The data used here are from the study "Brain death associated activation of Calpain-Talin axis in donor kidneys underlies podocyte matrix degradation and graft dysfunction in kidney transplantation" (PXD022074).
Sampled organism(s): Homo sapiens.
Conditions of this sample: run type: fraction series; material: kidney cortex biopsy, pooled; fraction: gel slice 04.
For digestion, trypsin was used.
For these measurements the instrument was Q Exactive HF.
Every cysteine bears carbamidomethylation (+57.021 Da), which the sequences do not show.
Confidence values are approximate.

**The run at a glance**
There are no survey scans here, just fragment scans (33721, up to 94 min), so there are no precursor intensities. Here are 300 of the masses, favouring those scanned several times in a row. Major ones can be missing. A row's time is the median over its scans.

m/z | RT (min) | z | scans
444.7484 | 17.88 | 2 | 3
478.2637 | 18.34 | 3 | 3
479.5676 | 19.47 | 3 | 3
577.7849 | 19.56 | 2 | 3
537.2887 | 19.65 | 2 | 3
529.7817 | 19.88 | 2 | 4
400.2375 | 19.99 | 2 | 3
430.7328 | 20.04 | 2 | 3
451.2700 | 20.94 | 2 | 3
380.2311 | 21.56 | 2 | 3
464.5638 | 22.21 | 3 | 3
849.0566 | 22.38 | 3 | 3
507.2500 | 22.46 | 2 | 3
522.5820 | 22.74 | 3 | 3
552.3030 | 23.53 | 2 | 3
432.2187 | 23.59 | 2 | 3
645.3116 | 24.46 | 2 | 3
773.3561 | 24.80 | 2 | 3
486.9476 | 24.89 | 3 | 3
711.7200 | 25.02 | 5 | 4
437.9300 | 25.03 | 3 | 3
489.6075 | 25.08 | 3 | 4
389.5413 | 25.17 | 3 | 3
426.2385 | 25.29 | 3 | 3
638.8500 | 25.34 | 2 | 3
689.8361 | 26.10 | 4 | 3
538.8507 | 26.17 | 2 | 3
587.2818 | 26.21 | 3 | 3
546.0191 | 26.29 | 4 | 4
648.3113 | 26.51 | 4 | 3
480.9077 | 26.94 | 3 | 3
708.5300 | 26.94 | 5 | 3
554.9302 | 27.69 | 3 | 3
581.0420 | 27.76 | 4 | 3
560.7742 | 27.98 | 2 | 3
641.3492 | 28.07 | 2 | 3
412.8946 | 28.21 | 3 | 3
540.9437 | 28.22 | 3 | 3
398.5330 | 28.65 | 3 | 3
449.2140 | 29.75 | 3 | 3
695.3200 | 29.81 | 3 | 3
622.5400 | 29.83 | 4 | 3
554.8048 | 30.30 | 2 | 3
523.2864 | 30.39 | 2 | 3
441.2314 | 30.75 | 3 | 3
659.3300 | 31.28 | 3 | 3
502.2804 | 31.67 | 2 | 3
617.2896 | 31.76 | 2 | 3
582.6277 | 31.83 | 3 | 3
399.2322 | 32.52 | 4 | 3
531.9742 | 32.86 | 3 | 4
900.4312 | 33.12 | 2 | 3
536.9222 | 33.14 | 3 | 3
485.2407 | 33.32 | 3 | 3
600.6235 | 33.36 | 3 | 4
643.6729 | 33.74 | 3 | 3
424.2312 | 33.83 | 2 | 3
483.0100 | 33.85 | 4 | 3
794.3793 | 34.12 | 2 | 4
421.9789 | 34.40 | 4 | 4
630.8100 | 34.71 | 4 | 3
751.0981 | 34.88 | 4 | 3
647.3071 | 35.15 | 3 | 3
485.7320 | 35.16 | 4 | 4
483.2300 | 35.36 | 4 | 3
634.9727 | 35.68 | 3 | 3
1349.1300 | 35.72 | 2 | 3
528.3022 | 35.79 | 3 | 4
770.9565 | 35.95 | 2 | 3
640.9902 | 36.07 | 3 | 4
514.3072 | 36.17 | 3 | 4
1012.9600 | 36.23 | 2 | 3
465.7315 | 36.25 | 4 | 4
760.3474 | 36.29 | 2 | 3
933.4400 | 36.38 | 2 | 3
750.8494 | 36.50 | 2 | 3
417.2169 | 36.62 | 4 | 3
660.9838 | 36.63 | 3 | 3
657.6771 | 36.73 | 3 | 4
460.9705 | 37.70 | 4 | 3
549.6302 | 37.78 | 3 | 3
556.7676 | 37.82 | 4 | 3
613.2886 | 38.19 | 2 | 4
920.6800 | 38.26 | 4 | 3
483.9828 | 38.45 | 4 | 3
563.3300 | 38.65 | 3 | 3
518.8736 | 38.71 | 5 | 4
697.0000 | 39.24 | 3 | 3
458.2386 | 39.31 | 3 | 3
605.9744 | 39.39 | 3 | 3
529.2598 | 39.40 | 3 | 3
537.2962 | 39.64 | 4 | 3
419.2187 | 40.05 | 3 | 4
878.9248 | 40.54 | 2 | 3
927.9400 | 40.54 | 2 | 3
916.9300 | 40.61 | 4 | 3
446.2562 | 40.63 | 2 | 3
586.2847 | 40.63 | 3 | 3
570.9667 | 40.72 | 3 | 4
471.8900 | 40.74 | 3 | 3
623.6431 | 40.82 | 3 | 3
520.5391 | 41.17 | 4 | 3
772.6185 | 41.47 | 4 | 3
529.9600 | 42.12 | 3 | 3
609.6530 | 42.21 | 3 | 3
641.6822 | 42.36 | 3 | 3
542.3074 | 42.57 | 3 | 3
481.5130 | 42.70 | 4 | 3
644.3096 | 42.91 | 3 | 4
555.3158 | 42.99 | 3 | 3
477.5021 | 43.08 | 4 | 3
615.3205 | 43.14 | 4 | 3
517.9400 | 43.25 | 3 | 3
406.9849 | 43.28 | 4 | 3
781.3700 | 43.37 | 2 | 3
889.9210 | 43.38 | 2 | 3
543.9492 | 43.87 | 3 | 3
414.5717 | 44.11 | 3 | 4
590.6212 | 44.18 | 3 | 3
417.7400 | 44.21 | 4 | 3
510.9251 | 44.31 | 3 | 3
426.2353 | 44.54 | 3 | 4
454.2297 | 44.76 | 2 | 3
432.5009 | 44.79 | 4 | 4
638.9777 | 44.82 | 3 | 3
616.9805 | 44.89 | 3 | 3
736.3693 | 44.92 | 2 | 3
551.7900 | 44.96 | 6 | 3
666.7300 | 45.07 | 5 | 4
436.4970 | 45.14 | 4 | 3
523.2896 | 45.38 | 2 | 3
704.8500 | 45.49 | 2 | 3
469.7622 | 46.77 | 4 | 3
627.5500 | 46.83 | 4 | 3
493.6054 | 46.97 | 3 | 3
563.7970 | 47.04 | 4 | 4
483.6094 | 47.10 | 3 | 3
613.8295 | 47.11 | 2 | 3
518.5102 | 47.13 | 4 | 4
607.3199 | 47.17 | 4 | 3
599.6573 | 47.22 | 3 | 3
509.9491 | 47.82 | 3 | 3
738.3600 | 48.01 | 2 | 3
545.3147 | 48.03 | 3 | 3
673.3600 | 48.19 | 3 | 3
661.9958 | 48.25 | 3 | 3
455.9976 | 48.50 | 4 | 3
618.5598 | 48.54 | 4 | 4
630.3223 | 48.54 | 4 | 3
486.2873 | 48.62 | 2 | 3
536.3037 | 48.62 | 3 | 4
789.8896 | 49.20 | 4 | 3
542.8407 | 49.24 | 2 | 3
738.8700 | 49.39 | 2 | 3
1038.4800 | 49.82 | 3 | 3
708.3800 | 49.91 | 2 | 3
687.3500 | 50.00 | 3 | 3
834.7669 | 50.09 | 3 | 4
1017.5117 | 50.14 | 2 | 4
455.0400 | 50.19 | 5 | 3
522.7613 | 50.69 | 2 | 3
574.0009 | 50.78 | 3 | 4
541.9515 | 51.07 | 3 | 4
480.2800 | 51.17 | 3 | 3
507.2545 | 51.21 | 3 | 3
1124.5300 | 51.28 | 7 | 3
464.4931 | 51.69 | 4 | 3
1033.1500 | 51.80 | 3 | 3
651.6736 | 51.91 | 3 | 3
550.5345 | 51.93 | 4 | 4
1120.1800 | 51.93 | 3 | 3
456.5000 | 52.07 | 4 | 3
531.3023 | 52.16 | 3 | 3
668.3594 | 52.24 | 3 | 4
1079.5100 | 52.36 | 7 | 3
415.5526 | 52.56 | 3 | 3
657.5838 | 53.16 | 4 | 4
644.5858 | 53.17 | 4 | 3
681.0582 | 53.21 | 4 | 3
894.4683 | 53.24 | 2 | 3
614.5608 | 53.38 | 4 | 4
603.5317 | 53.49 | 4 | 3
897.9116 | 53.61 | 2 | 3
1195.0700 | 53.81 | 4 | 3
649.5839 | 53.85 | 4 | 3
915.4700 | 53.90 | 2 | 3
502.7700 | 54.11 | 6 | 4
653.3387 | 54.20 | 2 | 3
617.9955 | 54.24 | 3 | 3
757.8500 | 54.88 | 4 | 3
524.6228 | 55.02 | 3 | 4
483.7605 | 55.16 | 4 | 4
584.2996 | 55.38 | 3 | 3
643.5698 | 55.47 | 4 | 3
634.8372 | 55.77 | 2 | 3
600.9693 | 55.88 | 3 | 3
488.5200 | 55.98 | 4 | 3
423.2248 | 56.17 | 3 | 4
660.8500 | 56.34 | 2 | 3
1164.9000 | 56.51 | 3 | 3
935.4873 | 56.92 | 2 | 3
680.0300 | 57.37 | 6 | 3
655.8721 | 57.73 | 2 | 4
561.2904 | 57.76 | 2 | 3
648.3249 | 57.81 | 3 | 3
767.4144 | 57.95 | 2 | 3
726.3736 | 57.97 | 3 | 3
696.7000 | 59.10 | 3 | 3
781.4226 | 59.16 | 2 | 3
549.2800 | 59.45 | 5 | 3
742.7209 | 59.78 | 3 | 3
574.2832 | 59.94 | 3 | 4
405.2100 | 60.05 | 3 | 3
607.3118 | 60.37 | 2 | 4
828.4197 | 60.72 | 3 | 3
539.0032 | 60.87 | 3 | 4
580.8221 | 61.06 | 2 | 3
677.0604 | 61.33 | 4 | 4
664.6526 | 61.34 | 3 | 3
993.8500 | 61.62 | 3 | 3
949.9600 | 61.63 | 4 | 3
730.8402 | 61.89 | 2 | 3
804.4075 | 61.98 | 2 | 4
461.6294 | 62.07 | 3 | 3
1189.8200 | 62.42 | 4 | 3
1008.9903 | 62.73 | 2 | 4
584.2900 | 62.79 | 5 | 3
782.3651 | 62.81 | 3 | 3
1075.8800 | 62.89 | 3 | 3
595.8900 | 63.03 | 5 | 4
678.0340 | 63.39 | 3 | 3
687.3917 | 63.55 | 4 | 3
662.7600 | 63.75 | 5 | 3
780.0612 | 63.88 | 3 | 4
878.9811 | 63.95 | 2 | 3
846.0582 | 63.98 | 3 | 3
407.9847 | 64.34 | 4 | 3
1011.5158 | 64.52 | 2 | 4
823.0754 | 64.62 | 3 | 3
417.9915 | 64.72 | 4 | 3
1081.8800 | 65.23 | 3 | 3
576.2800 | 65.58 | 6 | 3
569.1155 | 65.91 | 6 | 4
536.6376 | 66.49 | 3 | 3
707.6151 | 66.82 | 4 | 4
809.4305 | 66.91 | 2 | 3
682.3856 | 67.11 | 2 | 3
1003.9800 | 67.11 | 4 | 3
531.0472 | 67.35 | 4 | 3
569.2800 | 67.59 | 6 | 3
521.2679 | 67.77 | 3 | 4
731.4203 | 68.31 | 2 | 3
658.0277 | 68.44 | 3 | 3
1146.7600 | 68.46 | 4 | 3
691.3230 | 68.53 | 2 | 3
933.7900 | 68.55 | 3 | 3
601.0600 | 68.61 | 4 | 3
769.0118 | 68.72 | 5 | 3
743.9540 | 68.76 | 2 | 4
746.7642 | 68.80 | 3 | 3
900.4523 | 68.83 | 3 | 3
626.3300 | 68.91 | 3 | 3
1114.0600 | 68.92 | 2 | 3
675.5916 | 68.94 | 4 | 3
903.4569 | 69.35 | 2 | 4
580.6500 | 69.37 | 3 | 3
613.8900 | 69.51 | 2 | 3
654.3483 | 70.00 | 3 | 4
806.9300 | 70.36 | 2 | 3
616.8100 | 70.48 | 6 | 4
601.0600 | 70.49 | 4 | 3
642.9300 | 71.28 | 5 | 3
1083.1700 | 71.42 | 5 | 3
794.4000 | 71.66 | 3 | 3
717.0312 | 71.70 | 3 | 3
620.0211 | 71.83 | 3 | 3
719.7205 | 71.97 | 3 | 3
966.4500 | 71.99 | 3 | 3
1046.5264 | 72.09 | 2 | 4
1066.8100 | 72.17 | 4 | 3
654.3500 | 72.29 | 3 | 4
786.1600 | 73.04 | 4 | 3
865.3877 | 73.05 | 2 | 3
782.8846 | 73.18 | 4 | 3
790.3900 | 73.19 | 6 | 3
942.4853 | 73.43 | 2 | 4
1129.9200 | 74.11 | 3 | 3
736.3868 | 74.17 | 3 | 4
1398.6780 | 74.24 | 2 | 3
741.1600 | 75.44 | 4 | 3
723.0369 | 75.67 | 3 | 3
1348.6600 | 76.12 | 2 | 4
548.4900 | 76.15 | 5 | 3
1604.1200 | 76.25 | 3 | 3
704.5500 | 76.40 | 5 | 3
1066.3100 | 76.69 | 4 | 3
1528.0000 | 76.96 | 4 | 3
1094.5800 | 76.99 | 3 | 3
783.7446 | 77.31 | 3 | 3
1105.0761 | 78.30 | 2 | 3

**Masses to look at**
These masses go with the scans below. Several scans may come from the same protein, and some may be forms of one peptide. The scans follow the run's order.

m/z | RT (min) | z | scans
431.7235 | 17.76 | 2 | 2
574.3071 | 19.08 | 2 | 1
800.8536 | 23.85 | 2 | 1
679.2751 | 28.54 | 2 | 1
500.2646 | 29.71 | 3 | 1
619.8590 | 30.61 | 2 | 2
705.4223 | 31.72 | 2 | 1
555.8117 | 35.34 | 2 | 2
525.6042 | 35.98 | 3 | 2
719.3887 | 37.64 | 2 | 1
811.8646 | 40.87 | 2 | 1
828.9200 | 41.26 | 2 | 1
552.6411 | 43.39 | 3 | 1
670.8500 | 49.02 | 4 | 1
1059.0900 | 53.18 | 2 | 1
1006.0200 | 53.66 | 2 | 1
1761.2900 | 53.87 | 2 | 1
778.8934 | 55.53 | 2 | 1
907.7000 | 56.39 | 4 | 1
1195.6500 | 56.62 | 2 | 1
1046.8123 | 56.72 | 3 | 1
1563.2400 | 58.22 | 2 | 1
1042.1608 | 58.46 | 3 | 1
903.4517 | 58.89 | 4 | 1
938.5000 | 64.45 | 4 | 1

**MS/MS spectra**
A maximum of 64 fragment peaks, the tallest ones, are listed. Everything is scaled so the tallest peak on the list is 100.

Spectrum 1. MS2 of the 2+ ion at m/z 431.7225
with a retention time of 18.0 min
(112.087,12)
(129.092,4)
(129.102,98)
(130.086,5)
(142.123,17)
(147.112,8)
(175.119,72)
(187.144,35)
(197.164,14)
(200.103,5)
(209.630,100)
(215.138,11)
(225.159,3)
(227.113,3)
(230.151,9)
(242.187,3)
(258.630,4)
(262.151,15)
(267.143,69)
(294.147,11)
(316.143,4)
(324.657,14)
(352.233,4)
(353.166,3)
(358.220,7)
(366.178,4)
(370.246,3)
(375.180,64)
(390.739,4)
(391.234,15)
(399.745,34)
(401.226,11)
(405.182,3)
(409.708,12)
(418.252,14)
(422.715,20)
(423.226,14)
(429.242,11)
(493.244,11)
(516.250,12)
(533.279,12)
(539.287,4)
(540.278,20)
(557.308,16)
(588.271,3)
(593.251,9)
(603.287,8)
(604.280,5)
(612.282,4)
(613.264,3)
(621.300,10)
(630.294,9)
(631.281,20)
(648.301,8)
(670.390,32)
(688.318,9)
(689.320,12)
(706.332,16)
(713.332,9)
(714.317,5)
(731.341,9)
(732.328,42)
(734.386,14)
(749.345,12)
Ion assignments: {"y_1 +R": 175.119, "y_3 +SR": 418.252, "y_4 +D": 533.279, "y_4(2+)": 267.143, "y_5 +D": 648.301, "y_5(2+)": 324.657, "y_6 +T": 749.345, "y_6(2+)": 375.180, "b_2 +IT": 215.138, "b_6": 688.318, "y_3-NH3": 401.226, "y_4-NH3": 516.250, "y_4-NH3(2+)": 258.630, "y_5-H2O": 630.294, "y_5-NH3": 631.281, "y_5-NH3(2+)": 316.143, "y_6-H2O": 731.341, "y_6-NH3": 732.328, "y_6-H2O(2+)": 366.178, "a_2": 187.144, "precursor-H2O(2+)": 422.715, "immonium R-NH3": 112.087}
First choice: ITDDSRR
Assignment confidence: 98%
Protein: Filamin-B (FLNB, O75369)
Likely also present: KLQAQM(+15.99)K (2+), giving y_1 147.112, b_2 242.187, y_2 294.147, b_3 370.246, y_4 493.244, y_5 621.300, y_6 734.386

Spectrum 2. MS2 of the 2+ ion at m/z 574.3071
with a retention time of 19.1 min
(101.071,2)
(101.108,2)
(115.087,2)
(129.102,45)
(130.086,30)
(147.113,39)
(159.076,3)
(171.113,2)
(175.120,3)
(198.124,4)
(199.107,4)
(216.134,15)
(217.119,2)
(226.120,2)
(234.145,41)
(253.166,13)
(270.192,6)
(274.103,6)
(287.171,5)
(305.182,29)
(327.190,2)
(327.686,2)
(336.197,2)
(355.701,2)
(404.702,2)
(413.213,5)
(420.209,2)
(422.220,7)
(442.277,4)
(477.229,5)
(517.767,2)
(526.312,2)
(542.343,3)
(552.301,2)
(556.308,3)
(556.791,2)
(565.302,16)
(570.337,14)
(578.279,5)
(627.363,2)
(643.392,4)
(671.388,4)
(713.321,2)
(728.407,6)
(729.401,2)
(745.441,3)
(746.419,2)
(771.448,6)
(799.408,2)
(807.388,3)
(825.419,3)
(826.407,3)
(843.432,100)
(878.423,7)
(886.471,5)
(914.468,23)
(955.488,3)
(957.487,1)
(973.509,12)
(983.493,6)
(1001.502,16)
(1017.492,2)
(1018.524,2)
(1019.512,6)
Ion assignments: {"y_1 +K": 147.113, "y_2 +S": 234.145, "y_3 +A": 305.182, "y_4 +D": 420.209, "y_5 +G": 477.229, "y_6 +T": 578.279, "y_8 +TQ": 807.388, "y_9 +A": 878.423, "y_10(2+) +R": 517.767, "b_2 +IR": 270.192, "b_4 +AT": 442.277, "b_5 +Q": 570.337, "b_6 +T": 671.388, "b_6(2+)": 336.197, "b_7 +G": 728.407, "b_8 +D": 843.432, "b_8(2+)": 422.220, "b_9 +A": 914.468, "b_10 +S": 1001.502, "y_1-H2O": 129.102, "y_1-NH3": 130.086, "y_2-H2O": 216.134, "y_2-NH3": 217.119, "y_3-H2O": 287.171, "y_10-NH3": 1017.492, "b_2-NH3": 253.166, "b_6-H2O(2+)": 327.190, "b_6-NH3(2+)": 327.686, "b_7-H2O(2+)": 355.701, "b_8-H2O": 825.419, "b_8-NH3": 826.407, "b_8-H2O(2+)": 413.213, "b_10-H2O": 983.493, "a_5": 542.343, "a_6": 643.392, "a_9": 886.471, "a_10": 973.509, "precursor-H2O(2+)": 565.302, "int TG": 159.076, "int TGD": 274.103, "immonium Q": 101.071, "immonium K": 101.108}
First choice: IRATQTGDASK
Assignment confidence: 99%
Protein: Filamin-B (FLNB, O75369)

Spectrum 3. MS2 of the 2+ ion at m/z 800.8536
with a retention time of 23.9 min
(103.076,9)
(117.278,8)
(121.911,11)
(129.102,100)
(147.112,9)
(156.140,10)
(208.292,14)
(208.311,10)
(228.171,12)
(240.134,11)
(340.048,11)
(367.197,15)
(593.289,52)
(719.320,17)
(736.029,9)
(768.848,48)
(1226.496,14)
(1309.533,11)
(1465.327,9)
Ion assignments: {"y_1 +K": 147.112, "y_3 +GY": 367.197, "y_5 +PE": 593.289, "y_10": 1226.496, "b_2 +VK": 228.171, "y_1-H2O": 129.102, "y_11-CH4SO": 1309.533, "precursor-CH4SO(2+)": 768.848}
First choice: VKM(+15.99)DCQETPEGYK
Assignment confidence: 90%
Protein: Filamin-B (FLNB, O75369)

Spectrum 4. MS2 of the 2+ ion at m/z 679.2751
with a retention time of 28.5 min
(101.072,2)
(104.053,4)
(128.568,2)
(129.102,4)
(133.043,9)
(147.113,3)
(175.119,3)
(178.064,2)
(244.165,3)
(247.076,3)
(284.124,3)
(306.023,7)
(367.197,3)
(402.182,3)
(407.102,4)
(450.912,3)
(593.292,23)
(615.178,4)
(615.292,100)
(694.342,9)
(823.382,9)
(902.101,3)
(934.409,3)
Against scan 3, this peptide measures about 243.16 Da lighter. Recurring here: scan 3's y_1, y_3 and y_5.
Ion assignments: {"y_1 +K": 147.113, "y_3 +GY": 367.197, "y_5 +PE": 593.292, "y_6 +T": 694.342, "y_7 +E": 823.382, "b_2 +MD": 247.076, "b_3 +C": 407.102, "y_1-H2O": 129.102, "y_8-NH3": 934.409, "int PEG": 284.124, "immonium Q": 101.072, "immonium M": 104.053, "immonium C(cam)": 133.043}
First choice: MDCQETPEGYK
Assignment confidence: 99%
Protein: Filamin-B (FLNB, O75369)

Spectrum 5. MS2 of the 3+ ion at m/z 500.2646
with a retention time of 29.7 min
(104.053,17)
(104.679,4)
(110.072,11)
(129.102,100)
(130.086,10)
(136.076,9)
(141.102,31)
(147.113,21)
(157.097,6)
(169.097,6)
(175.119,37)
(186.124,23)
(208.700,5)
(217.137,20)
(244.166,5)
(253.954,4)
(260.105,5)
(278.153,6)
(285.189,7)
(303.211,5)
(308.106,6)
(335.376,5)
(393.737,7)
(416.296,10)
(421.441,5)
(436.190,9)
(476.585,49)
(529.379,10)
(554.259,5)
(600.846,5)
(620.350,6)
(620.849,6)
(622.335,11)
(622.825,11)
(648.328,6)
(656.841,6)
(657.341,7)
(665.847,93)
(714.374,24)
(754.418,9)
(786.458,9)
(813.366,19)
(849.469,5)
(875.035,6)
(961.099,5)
Ion assignments: {"y_1 +R": 175.119, "y_2 +K": 303.211, "y_3 +L": 416.296, "y_4 +L": 529.379, "y_6 +PC": 786.458, "y_6(2+)": 393.737, "y_10(2+)": 622.335, "y_11(2+) +S": 665.847, "y_12(2+) +P": 714.374, "y_12(3+)": 476.585, "b_2 +AP": 169.097, "y_11-H2O(2+)": 656.841, "y_11-NH3(2+)": 657.341, "a_2": 141.102}
First choice: APSGRDEPCLLKR
Assignment confidence: 99%
Protein: Filamin-B (FLNB, O75369)

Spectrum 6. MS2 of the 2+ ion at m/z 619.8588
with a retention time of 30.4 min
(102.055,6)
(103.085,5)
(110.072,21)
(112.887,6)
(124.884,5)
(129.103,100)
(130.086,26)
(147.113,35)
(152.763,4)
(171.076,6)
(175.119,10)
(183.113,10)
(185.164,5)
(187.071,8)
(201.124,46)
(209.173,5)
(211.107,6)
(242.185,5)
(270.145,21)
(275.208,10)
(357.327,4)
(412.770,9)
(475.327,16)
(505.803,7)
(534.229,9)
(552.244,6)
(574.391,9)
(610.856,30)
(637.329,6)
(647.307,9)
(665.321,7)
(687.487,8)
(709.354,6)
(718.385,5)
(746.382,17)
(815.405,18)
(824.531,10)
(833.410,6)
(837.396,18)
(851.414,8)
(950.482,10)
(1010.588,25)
Ion assignments: {"y_1 +K": 147.113, "y_2 +K": 275.208, "y_4 +SI": 475.327, "y_5 +V": 574.391, "y_6 +L": 687.487, "y_7 +H": 824.531, "y_7(2+)": 412.770, "y_9 +GE": 1010.588, "y_9(2+)": 505.803, "b_5": 552.244, "b_6 +L": 665.321, "b_8 +VS": 851.414, "y_1-H2O": 129.103, "y_1-NH3": 130.086, "b_2-H2O": 211.107, "b_5-H2O": 534.229, "b_6-H2O": 647.307, "b_7-H2O": 746.382, "b_8-H2O": 833.410, "a_1": 102.055, "a_2": 201.124, "a_6": 637.329, "precursor-H2O(2+)": 610.856, "int GE": 187.071, "int IK": 242.185, "immonium H": 110.072}
First choice: EVGEHLVSIKK
Assignment confidence: 99%
Protein: Filamin-B (FLNB, O75369)

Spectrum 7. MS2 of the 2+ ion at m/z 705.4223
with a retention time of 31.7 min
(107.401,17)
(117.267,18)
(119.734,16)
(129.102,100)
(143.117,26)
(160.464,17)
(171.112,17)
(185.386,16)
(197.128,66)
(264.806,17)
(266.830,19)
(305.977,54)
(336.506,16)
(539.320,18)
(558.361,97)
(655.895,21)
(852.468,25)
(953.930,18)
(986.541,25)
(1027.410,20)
Ion assignments: {"y_5": 558.361, "y_9": 986.541, "y_12(2+) +PVK": 655.895, "b_2 +VP": 197.128, "b_5 +VKD": 539.320, "b_8 +VVD": 852.468, "y_1-H2O": 129.102}
First choice: VPVKDVVDPSKVK
Assignment confidence: 90%
Protein: Filamin-B (FLNB, O75369)

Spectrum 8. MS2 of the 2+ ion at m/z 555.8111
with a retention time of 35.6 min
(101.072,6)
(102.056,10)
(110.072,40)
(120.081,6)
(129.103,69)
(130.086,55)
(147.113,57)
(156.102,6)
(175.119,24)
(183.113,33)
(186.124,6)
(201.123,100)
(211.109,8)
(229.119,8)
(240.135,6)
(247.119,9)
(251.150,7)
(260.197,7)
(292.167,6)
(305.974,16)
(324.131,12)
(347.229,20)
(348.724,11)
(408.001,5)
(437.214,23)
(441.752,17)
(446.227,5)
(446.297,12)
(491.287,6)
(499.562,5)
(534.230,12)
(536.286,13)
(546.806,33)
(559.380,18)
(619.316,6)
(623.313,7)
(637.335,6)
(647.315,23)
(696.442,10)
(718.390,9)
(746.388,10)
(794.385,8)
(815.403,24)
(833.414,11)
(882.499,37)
Against scan 6, the neutral mass is about 128.10 Da lighter. Shared peaks include that scan's y_1. Shifted by that mass, divided by the ion's charge: scan 6's y_4 to 347.229 (y_3 here), y_5 to 446.297 (y_4 here), y_6 to 559.380 (y_5 here), y_7 to 696.442 (y_6 here), y_7(2+) to 348.724 (y_6(2+) here).
Ion assignments: {"y_1 +K": 147.113, "y_2 +I": 260.197, "y_3 +S": 347.229, "y_4 +V": 446.297, "y_5 +L": 559.380, "y_6 +H": 696.442, "y_6(2+)": 348.724, "y_8 +GE": 882.499, "y_8(2+)": 441.752, "y_9(2+) +V": 491.287, "b_2 +EV": 229.119, "y_1-H2O": 129.103, "y_1-NH3": 130.086, "b_2-H2O": 211.109, "b_5-H2O": 534.230, "b_6-H2O": 647.315, "b_7-H2O": 746.388, "b_8-H2O": 833.414, "a_1": 102.056, "a_2": 201.123, "precursor-H2O(2+)": 546.806, "int HL": 251.150, "int GEH": 324.131, "int GEHL": 437.214, "immonium H": 110.072}
First choice: EVGEHLVSIK
Assignment confidence: 99%
Protein: Filamin-B (FLNB, O75369)

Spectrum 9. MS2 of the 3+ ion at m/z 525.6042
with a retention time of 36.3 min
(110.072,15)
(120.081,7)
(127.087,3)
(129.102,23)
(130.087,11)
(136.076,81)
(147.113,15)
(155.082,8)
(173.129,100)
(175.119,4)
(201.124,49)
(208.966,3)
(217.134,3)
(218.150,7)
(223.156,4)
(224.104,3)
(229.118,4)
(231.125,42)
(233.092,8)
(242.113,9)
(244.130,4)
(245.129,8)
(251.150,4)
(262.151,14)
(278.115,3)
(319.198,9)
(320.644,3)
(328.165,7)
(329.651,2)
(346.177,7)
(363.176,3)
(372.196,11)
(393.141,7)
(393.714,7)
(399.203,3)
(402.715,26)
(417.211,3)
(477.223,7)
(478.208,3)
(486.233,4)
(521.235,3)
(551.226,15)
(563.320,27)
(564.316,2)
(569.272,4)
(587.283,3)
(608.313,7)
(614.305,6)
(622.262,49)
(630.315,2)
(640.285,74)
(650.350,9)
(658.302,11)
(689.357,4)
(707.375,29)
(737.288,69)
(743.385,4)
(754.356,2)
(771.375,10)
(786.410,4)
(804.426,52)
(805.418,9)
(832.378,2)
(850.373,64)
Ion assignments: {"y_1 +K": 147.113, "y_2 +A": 218.150, "y_3 +T": 319.198, "y_5 +PF": 563.320, "y_6 +S": 650.350, "y_7 +G": 707.375, "y_8 +P": 804.426, "y_8(2+)": 402.715, "b_2 +YN": 278.115, "b_3 +D": 393.141, "b_4 +K": 521.235, "b_5 +H": 658.302, "b_5(2+)": 329.651, "b_6 +I": 771.375, "y_1-H2O": 129.102, "y_1-NH3": 130.087, "y_2-NH3": 201.124, "y_7-H2O": 689.357, "y_8-H2O": 786.410, "y_8-H2O(2+)": 393.714, "b_5-H2O": 640.285, "b_5-H2O(2+)": 320.644, "b_6-NH3": 754.356, "a_6": 743.385, "int PG-CO": 127.087, "int PG": 155.082, "int PF-CO": 217.134, "int HI-CO": 223.156, "int PGS-H2O": 224.104, "int PGS": 242.113, "int DK": 244.130, "int PF": 245.129, "int HI": 251.150, "int PFT-H2O": 328.165, "int PFT": 346.177, "int PFTA": 417.211, "int PGSPF": 486.233, "int PGSPFT": 587.283, "immonium H": 110.072, "immonium F": 120.081, "immonium Y": 136.076}
First choice: YNDKHIPGSPFTAK
Assignment confidence: 99%
Protein: Filamin-B (FLNB, O75369)
Likely also present: SLLDACESR (2+), giving y_1 175.119, y_2 262.151, y_4 551.226, y_5 622.262, y_6 737.288, y_7 850.373

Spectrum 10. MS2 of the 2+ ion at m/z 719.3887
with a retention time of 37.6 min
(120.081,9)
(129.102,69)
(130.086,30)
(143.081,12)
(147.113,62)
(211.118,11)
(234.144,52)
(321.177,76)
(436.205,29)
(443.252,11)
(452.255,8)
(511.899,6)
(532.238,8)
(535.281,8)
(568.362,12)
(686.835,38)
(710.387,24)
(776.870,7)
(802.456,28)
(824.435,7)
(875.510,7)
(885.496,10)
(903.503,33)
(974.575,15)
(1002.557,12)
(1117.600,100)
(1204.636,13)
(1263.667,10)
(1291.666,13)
Ion assignments: {"y_1 +K": 147.113, "y_2 +S": 234.144, "y_3 +S": 321.177, "y_4 +D": 436.205, "b_5": 568.362, "b_7 +SF": 802.456, "b_8 +T": 903.503, "b_8(2+)": 452.255, "b_10 +VD": 1117.600, "b_11 +S": 1204.636, "b_12 +S": 1291.666, "y_1-H2O": 129.102, "y_1-NH3": 130.086, "b_2-NH3": 211.118, "b_8-H2O": 885.496, "b_8-H2O(2+)": 443.252, "a_8": 875.510, "a_12": 1263.667, "precursor-H2O(2+)": 710.387, "immonium F": 120.081}
First choice: ARVLQSFTVDSSK
Assignment confidence: 99%
Protein: Filamin-B (FLNB, O75369)

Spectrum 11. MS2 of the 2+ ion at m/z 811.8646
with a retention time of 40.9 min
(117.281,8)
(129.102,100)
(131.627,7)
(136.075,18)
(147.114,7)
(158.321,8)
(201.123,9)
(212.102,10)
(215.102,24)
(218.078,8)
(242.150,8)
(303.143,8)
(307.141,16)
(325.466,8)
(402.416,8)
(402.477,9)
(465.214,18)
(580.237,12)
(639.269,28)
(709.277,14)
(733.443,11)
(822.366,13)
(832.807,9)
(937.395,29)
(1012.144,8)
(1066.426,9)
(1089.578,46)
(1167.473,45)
Ion assignments: {"y_1 +K": 147.114, "y_2 +C": 307.141, "y_4 +GT": 465.214, "y_5 +D": 580.237, "y_6 +E": 709.277, "y_7 +L": 822.366, "y_8 +D": 937.395, "y_9 +E": 1066.426, "y_10 +T": 1167.473, "b_2 +VD": 215.102, "y_1-H2O": 129.102, "y_11-H2O(2+)": 639.269, "int IQ": 242.150}
First choice: VDIQTEDLEDGTCK
Assignment confidence: 99%
Protein: Filamin-B (FLNB, O75369)

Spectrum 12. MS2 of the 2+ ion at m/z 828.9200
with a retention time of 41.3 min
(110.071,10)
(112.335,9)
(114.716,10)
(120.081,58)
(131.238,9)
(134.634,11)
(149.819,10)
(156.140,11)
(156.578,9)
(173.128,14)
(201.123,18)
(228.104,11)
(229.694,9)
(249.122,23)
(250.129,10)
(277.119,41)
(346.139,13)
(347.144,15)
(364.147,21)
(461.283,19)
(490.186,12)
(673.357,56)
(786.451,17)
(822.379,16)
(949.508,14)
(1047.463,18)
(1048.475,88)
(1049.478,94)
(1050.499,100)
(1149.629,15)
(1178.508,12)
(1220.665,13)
Ion assignments: {"y_4": 461.283, "y_6 +PD": 673.357, "y_7 +I": 786.451, "y_8 +Y": 949.508, "y_10 +VT": 1149.629, "y_11 +A": 1220.665, "b_5-H2O": 490.186}
First choice: DGTYAVTYIPDKTGR
Assignment confidence: 90%
Protein: Filamin-B (FLNB, O75369)

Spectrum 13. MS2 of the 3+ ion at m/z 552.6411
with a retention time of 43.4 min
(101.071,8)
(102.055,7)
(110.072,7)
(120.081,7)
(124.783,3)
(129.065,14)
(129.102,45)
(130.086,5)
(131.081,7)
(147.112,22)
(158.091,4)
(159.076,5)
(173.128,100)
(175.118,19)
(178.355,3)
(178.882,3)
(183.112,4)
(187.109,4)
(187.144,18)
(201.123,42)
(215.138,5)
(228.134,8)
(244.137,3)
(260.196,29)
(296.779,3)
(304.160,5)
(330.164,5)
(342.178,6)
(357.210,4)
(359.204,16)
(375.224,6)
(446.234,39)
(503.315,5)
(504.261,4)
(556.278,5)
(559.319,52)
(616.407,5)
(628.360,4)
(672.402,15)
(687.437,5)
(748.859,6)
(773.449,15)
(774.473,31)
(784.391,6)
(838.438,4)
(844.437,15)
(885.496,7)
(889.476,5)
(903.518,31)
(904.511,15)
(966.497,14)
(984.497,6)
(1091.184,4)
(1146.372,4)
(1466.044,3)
Ion assignments: {"y_1 +R": 175.118, "y_3 +PS": 359.204, "y_4 +S": 446.234, "y_5 +L": 559.319, "y_6 +I": 672.402, "y_7 +T": 773.449, "b_2 +GA": 129.065, "b_7": 556.278, "b_9 +LD": 784.391, "y_2-H2O": 244.137, "y_3-NH3": 342.178, "b_11-H2O": 966.497, "a_2": 101.071, "a_3": 158.091, "int KLD": 357.210}
First choice: GAGGQGKLDVTILSPSR
Assignment confidence: 99%
Protein: Filamin-B (FLNB, O75369)
Likely also present: SLESALKDLK (2+), giving y_1 147.112, b_2 201.123, y_2 260.196, b_3 330.164, y_3 375.224, y_4 503.315, y_6 687.437, y_7 774.473, b_8 844.437

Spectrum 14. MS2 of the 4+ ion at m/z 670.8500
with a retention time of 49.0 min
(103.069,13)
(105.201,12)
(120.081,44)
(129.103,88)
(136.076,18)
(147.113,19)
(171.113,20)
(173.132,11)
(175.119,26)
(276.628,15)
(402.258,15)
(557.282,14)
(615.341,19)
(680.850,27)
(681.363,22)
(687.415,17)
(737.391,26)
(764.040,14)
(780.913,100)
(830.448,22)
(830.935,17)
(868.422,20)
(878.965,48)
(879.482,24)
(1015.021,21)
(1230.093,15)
Ion assignments: {"y_1 +R": 175.119, "y_3 +AR": 402.258, "y_11(2+)": 615.341, "y_12(2+) +M": 680.850, "y_13(2+) +I": 737.391, "y_14(2+) +S": 780.913, "y_15(2+) +V": 830.448, "y_16(2+) +P": 878.965, "y_19(2+) +ANS": 1015.021, "b_5(2+)": 276.628, "y_5-NH3": 557.282, "int VA": 171.113}
First choice: KN(+0.98)GNHVANSPVSIMVVQSEIGDARR via the M+1 peak
Assignment confidence: 60%
Close rivals: KNGNHVANSPVSIMVVQSEIGDARR via the M+2 peak [15%]; KNGN(+0.98)HVANSPVSIMVVQSEIGDARR via the M+1 peak [10%]
Protein: Filamin-B (FLNB, O75369)

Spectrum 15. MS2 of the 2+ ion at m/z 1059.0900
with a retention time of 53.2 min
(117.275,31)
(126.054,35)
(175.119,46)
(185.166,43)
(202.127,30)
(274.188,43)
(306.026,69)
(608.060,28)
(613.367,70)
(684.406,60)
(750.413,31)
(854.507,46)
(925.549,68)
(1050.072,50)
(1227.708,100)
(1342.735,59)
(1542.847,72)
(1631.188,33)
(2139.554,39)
Ion assignments: {"y_1 +R": 175.119, "y_2 +V": 274.188, "y_5 +PLE": 613.367, "y_6 +A": 684.406, "y_8 +GL": 854.507, "y_9 +A": 925.549, "y_12 +SSK": 1227.708, "y_13 +D": 1342.735, "y_15 +TV": 1542.847, "a_2": 185.166, "precursor-H2O(2+)": 1050.072}
First choice: VLQSFTVDSSKAGLAPLEVR
Assignment confidence: 90%
Protein: Filamin-B (FLNB, O75369)

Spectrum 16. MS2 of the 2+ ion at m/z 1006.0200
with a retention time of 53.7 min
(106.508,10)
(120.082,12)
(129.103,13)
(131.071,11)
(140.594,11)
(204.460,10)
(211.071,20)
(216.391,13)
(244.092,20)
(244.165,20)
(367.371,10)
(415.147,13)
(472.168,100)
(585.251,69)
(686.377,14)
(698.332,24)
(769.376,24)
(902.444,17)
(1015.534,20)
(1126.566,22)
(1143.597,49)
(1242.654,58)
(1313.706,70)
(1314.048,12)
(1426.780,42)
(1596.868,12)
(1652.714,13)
Ion assignments: {"y_2 +PK": 244.165, "y_6": 686.377, "y_8 +TD": 902.444, "y_9 +I": 1015.534, "y_10 +Q": 1143.597, "y_11 +V": 1242.654, "y_12 +A": 1313.706, "y_13 +L": 1426.780, "y_15 +GL": 1596.868, "b_4": 415.147, "b_5 +G": 472.168, "b_6 +L": 585.251, "b_7 +L": 698.332, "b_8 +A": 769.376, "y_1-H2O": 129.103, "y_10-NH3": 1126.566, "b_2-H2O": 211.071, "int DQ": 244.092}
First choice: (+42.01)-DAGEGLLAVQITDQEGKPK
Assignment confidence: 75%
Protein: Filamin-B (FLNB, O75369), if the peptide is right

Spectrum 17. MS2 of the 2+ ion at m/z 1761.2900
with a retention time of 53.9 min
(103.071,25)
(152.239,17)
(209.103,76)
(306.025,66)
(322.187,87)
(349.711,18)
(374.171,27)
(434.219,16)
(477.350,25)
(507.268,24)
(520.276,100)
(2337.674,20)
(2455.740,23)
Ion assignments: {"y_4": 520.276, "b_2 +AH": 209.103, "b_3 +I": 322.187, "b_5 +AN": 507.268, "int PFE": 374.171}
First choice: AHIANPSGASTECFVTDNADGTYQVEYTPFEK via the M+2 peak
Assignment confidence: 50%
Close rivals: AHIANPSGASTECFVTDN(+0.98)ADGTYQVEYTPFEK via the M+1 peak [10%]
Protein: Filamin-B (FLNB, O75369), if the peptide is right

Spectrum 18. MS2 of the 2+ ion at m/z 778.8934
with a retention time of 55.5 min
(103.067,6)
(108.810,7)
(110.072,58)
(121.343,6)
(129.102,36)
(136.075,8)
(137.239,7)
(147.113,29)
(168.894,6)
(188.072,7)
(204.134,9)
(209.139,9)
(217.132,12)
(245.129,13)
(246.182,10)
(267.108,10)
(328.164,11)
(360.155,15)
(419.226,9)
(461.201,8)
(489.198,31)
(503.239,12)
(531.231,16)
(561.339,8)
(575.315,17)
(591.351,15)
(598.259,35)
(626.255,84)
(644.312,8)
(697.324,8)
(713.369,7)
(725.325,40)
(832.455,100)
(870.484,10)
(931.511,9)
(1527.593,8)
Ion assignments: {"y_1 +K": 147.113, "y_2 +V": 246.182, "y_5 +PFT": 591.351, "y_8 +PGS": 832.455, "b_2 +(+26.02)-FA": 245.129, "b_3 +D": 360.155, "b_4 +E": 489.198, "b_5 +H": 626.255, "b_6 +V": 725.325, "y_1-H2O": 129.102, "a_2": 217.132, "a_4": 461.201, "a_5": 598.259, "int EH": 267.108, "immonium H": 110.072}
First choice: (+26.02)-FADEHVPGSPFTVK
Assignment confidence: 90%
Protein: Filamin-B (FLNB, O75369)

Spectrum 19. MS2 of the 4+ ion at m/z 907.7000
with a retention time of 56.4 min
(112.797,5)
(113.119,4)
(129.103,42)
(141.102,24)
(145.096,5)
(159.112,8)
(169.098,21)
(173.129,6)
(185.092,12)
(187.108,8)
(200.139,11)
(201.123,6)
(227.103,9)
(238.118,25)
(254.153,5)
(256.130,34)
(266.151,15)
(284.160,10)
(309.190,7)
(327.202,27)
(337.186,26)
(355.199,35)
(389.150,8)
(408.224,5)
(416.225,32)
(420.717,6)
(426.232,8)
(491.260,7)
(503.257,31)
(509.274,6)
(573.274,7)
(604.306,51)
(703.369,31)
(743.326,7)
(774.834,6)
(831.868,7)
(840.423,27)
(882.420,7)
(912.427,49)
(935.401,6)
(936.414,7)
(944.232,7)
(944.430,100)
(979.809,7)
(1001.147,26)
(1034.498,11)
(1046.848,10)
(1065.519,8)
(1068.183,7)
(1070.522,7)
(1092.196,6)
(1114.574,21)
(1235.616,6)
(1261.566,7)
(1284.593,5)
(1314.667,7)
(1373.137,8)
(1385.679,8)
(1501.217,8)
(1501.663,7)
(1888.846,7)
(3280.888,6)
Ion assignments: {"y_4": 416.225, "y_5 +S": 503.257, "y_6 +T": 604.306, "y_7 +V": 703.369, "y_8 +H": 840.423, "y_8(2+)": 420.717, "y_11(2+) +M(+15.99)SA": 573.274, "y_15(2+)": 774.834, "y_18(2+) +PEI": 944.430, "y_28(2+)": 1501.217, "y_28(3+)": 1001.147, "b_2 +AP": 169.098, "b_3 +S": 256.130, "b_4 +V": 355.199, "b_5 +A": 426.232, "b_14": 1385.679, "y_18-CH4SO(2+)": 912.427, "b_3-H2O": 238.118, "b_4-H2O": 337.186, "b_5-H2O": 408.224, "b_6-H2O": 509.274, "a_2": 141.102, "a_4": 327.202, "int SV-CO": 159.112, "int TV-CO": 173.129, "int PS": 185.092, "int SV": 187.108, "int TV": 201.123, "int PE": 227.103, "int PSV-H2O": 266.151, "int PSV": 284.160, "int ICD": 389.150}
First choice: APSVATVGSICDLNLKIPEINSSDM(+15.99)SAHVTSPSGR via the M+1 peak
Assignment confidence: 45%
Close rivals: APSVATVGSICDLN(+0.98)LKIPEINSSDM(+15.99)SAHVTSPSGR [20%]
Protein: Filamin-B (FLNB, O75369), if the peptide is right

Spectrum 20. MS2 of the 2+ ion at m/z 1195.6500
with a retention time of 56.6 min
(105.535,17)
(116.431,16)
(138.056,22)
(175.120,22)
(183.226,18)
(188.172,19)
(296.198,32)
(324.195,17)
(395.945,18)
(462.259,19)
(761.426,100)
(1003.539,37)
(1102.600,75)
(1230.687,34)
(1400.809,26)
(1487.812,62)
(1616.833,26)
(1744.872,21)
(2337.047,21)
Ion assignments: {"y_1 +R": 175.120, "y_7": 761.426, "y_9 +NQ": 1003.539, "y_10 +V": 1102.600, "y_11 +K": 1230.687, "y_13 +GL": 1400.809, "y_14 +S": 1487.812, "b_3-H2O": 296.198}
First choice: LTVMSLQESGLKVNQPASFAIR via the M+1 peak
Assignment confidence: 85%
Protein: Filamin-B (FLNB, O75369)

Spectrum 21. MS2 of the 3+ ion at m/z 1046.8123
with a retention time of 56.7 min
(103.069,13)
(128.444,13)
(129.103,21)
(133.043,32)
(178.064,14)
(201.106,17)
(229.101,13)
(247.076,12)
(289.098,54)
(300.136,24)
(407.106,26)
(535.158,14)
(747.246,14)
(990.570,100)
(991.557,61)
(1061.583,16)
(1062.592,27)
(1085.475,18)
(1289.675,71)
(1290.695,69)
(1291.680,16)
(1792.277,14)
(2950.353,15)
Ion assignments: {"y_9": 990.570, "y_10 +A": 1061.583, "y_12 +PM": 1289.675, "b_2 +MD": 247.076, "b_3 +C": 407.106, "b_4 +Q": 535.158, "y_1-H2O": 129.103, "b_6-H2O": 747.246, "int PMA": 300.136, "immonium C(cam)": 133.043}
First choice: MDCQETPEGYKVM(+15.99)YTPMAPGNYLISVK
Assignment confidence: 60%
Protein: Filamin-B (FLNB, O75369), if the peptide is right

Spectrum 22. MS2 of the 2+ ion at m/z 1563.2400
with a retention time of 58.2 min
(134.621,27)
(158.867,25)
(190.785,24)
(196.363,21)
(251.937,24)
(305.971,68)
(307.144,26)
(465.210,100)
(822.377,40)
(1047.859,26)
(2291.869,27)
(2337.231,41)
Ion assignments: {"y_2 +CK": 307.144, "y_4 +GT": 465.210, "y_7 +LED": 822.377}
First choice: DAGYGGISLAVEGPSKVDIQTEDLEDGTCK via the M+1 peak
Assignment confidence: 60%
Protein: Filamin-B (FLNB, O75369), if the peptide is right

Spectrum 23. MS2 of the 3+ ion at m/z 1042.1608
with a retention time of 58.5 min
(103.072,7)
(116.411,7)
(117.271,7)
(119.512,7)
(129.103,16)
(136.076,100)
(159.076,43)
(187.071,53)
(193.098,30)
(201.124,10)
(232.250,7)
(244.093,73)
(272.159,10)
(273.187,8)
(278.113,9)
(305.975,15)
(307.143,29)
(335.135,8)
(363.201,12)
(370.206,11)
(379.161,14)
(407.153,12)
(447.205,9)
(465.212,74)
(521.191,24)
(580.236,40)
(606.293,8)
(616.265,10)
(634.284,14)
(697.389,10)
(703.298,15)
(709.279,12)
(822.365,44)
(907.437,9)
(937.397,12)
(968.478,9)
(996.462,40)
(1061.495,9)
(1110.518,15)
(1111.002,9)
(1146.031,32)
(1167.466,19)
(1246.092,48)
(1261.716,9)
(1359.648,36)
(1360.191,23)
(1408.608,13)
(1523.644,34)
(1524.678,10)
Against scan 11, the neutral mass is about 1501.75 Da heavier. Recurring here: that scan's y_2, y_4, y_5, y_6, y_7, y_8 and y_10.
Ion assignments: {"y_2 +CK": 307.143, "y_4 +GT": 465.212, "y_5 +D": 580.236, "y_6 +E": 709.279, "y_7 +L": 822.365, "y_8 +D": 937.397, "y_10 +TE": 1167.466, "y_12 +IQ": 1408.608, "y_13 +D": 1523.644, "y_18(2+)": 996.462, "y_20(2+) +VE": 1110.518, "y_21(2+) +A": 1146.031, "y_23(2+) +SL": 1246.092, "y_26(2+) +GGI": 1359.648, "b_2 +DA": 187.071, "b_3 +G": 244.093, "b_4 +Y": 407.153, "b_6 +GG": 521.191, "b_7 +I": 634.284, "y_1-H2O": 129.103, "y_4-H2O": 447.205, "b_7-H2O": 616.265, "b_8-H2O": 703.298, "a_2": 159.076, "a_4": 379.161, "int IS": 201.124, "int SLA": 272.159, "int GYG": 278.113, "int GYGG": 335.135, "int GPSK": 370.206, "immonium Y": 136.076}
First choice: DAGYGGISLAVEGPSKVDIQTEDLEDGTCK
Assignment confidence: 99%
Protein: Filamin-B (FLNB, O75369)

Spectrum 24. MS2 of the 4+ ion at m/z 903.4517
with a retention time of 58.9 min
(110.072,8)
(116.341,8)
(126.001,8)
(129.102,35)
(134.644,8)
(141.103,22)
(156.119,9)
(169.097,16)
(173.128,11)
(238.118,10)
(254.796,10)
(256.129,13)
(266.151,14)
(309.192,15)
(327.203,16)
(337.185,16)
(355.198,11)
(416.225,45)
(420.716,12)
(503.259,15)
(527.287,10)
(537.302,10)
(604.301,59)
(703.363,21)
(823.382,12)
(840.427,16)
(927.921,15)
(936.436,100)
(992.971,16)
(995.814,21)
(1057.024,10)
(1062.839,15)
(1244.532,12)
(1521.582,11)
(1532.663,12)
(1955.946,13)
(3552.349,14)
Ion assignments: {"y_4": 416.225, "y_5 +S": 503.259, "y_6 +T": 604.301, "y_7 +V": 703.363, "y_8 +H": 840.427, "y_8(2+)": 420.716, "y_15": 1532.663, "y_16(2+) +I": 823.382, "y_18(2+) +PE": 936.436, "y_19(2+) +I": 992.971, "y_20(2+) +K": 1057.024, "y_28(3+)": 995.814, "b_2 +AP": 169.097, "b_3 +S": 256.129, "b_4 +V": 355.198, "b_6 +AT": 527.287, "y_18-NH3(2+)": 927.921, "b_3-H2O": 238.118, "b_4-H2O": 337.185, "a_2": 141.103, "a_4": 327.203, "immonium H": 110.072}
First choice: APSVATVGSICDLNLKIPEINSSDMSAHVTSPSGR
Assignment confidence: 90%
Protein: Filamin-B (FLNB, O75369)

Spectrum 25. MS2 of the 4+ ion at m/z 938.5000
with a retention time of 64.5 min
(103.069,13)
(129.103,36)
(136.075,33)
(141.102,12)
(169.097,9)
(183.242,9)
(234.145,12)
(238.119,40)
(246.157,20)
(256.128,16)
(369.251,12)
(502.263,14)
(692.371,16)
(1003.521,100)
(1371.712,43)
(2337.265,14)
Ion assignments: {"y_2 +AR": 246.157, "y_6": 692.371, "y_9 +PVD": 1003.521, "y_9(2+)": 502.263, "y_13": 1371.712, "int PA-CO": 141.102, "int PA": 169.097, "int PAS-H2O": 238.119, "int PAS": 256.128, "immonium Y": 136.075}
First choice: VKVLPTYDASKVTASGPGLSSYGVPASLPVDFAIDAR via the M+2 peak
Assignment confidence: 60%
Protein: Filamin-B (FLNB, O75369), if the peptide is right

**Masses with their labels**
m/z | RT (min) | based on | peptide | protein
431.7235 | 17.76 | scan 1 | ITDDSRR | FLNB
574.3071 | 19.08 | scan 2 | IRATQTGDASK | FLNB
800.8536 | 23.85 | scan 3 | VKM(+15.99)DCQETPEGYK | FLNB
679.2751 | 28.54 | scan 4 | MDCQETPEGYK | FLNB
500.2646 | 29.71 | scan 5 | APSGRDEPCLLKR | FLNB
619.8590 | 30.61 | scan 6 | EVGEHLVSIKK | FLNB
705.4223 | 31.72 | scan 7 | VPVKDVVDPSKVK | FLNB
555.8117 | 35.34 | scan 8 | EVGEHLVSIK | FLNB
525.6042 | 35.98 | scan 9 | YNDKHIPGSPFTAK | FLNB
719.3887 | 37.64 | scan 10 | ARVLQSFTVDSSK | FLNB
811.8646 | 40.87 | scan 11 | VDIQTEDLEDGTCK | FLNB
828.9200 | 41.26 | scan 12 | DGTYAVTYIPDKTGR | FLNB
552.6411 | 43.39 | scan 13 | GAGGQGKLDVTILSPSR | FLNB
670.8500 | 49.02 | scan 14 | KN(+0.98)GNHVANSPVSIMVVQSEIGDARR via the M+1 peak (uncertain) | FLNB
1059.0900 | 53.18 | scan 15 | VLQSFTVDSSKAGLAPLEVR | FLNB
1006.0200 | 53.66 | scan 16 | (+42.01)-DAGEGLLAVQITDQEGKPK (uncertain) | FLNB, if the peptide is right
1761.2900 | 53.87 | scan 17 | AHIANPSGASTECFVTDNADGTYQVEYTPFEK via the M+2 peak (only a guess) | FLNB, if the peptide is right
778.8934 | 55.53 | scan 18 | (+26.02)-FADEHVPGSPFTVK | FLNB
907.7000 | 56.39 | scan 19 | APSVATVGSICDLNLKIPEINSSDM(+15.99)SAHVTSPSGR via the M+1 peak (only a guess) | FLNB, if the peptide is right
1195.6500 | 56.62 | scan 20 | LTVMSLQESGLKVNQPASFAIR via the M+1 peak | FLNB
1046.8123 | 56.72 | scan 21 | MDCQETPEGYKVM(+15.99)YTPMAPGNYLISVK (uncertain) | FLNB, if the peptide is right
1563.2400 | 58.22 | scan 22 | DAGYGGISLAVEGPSKVDIQTEDLEDGTCK via the M+1 peak (uncertain) | FLNB, if the peptide is right
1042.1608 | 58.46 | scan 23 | DAGYGGISLAVEGPSKVDIQTEDLEDGTCK | FLNB
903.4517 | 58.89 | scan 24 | APSVATVGSICDLNLKIPEINSSDMSAHVTSPSGR | FLNB
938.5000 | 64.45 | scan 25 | VKVLPTYDASKVTASGPGLSSYGVPASLPVDFAIDAR via the M+2 peak (uncertain) | FLNB, if the peptide is right

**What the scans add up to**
- Scans 1, 2, 3, 4, 5, 6, 7, 8, 9, 10, 11, 12, 13, 14, 15, 18, 20, 23 and 24: 19 peptides of Filamin-B (FLNB, O75369). These scans cover residues 970-986, 1413-1425, 1437-1458, 1573-1587, 1606-1616, 1894-1914, 1944-1956, 1970-2004, 2029-2058, 2075-2088, 2105-2139, 2290-2311 and 2427-2439 of its 2602 residues. Scans 16, 17, 19, 21, 22 and 25 may belong here too.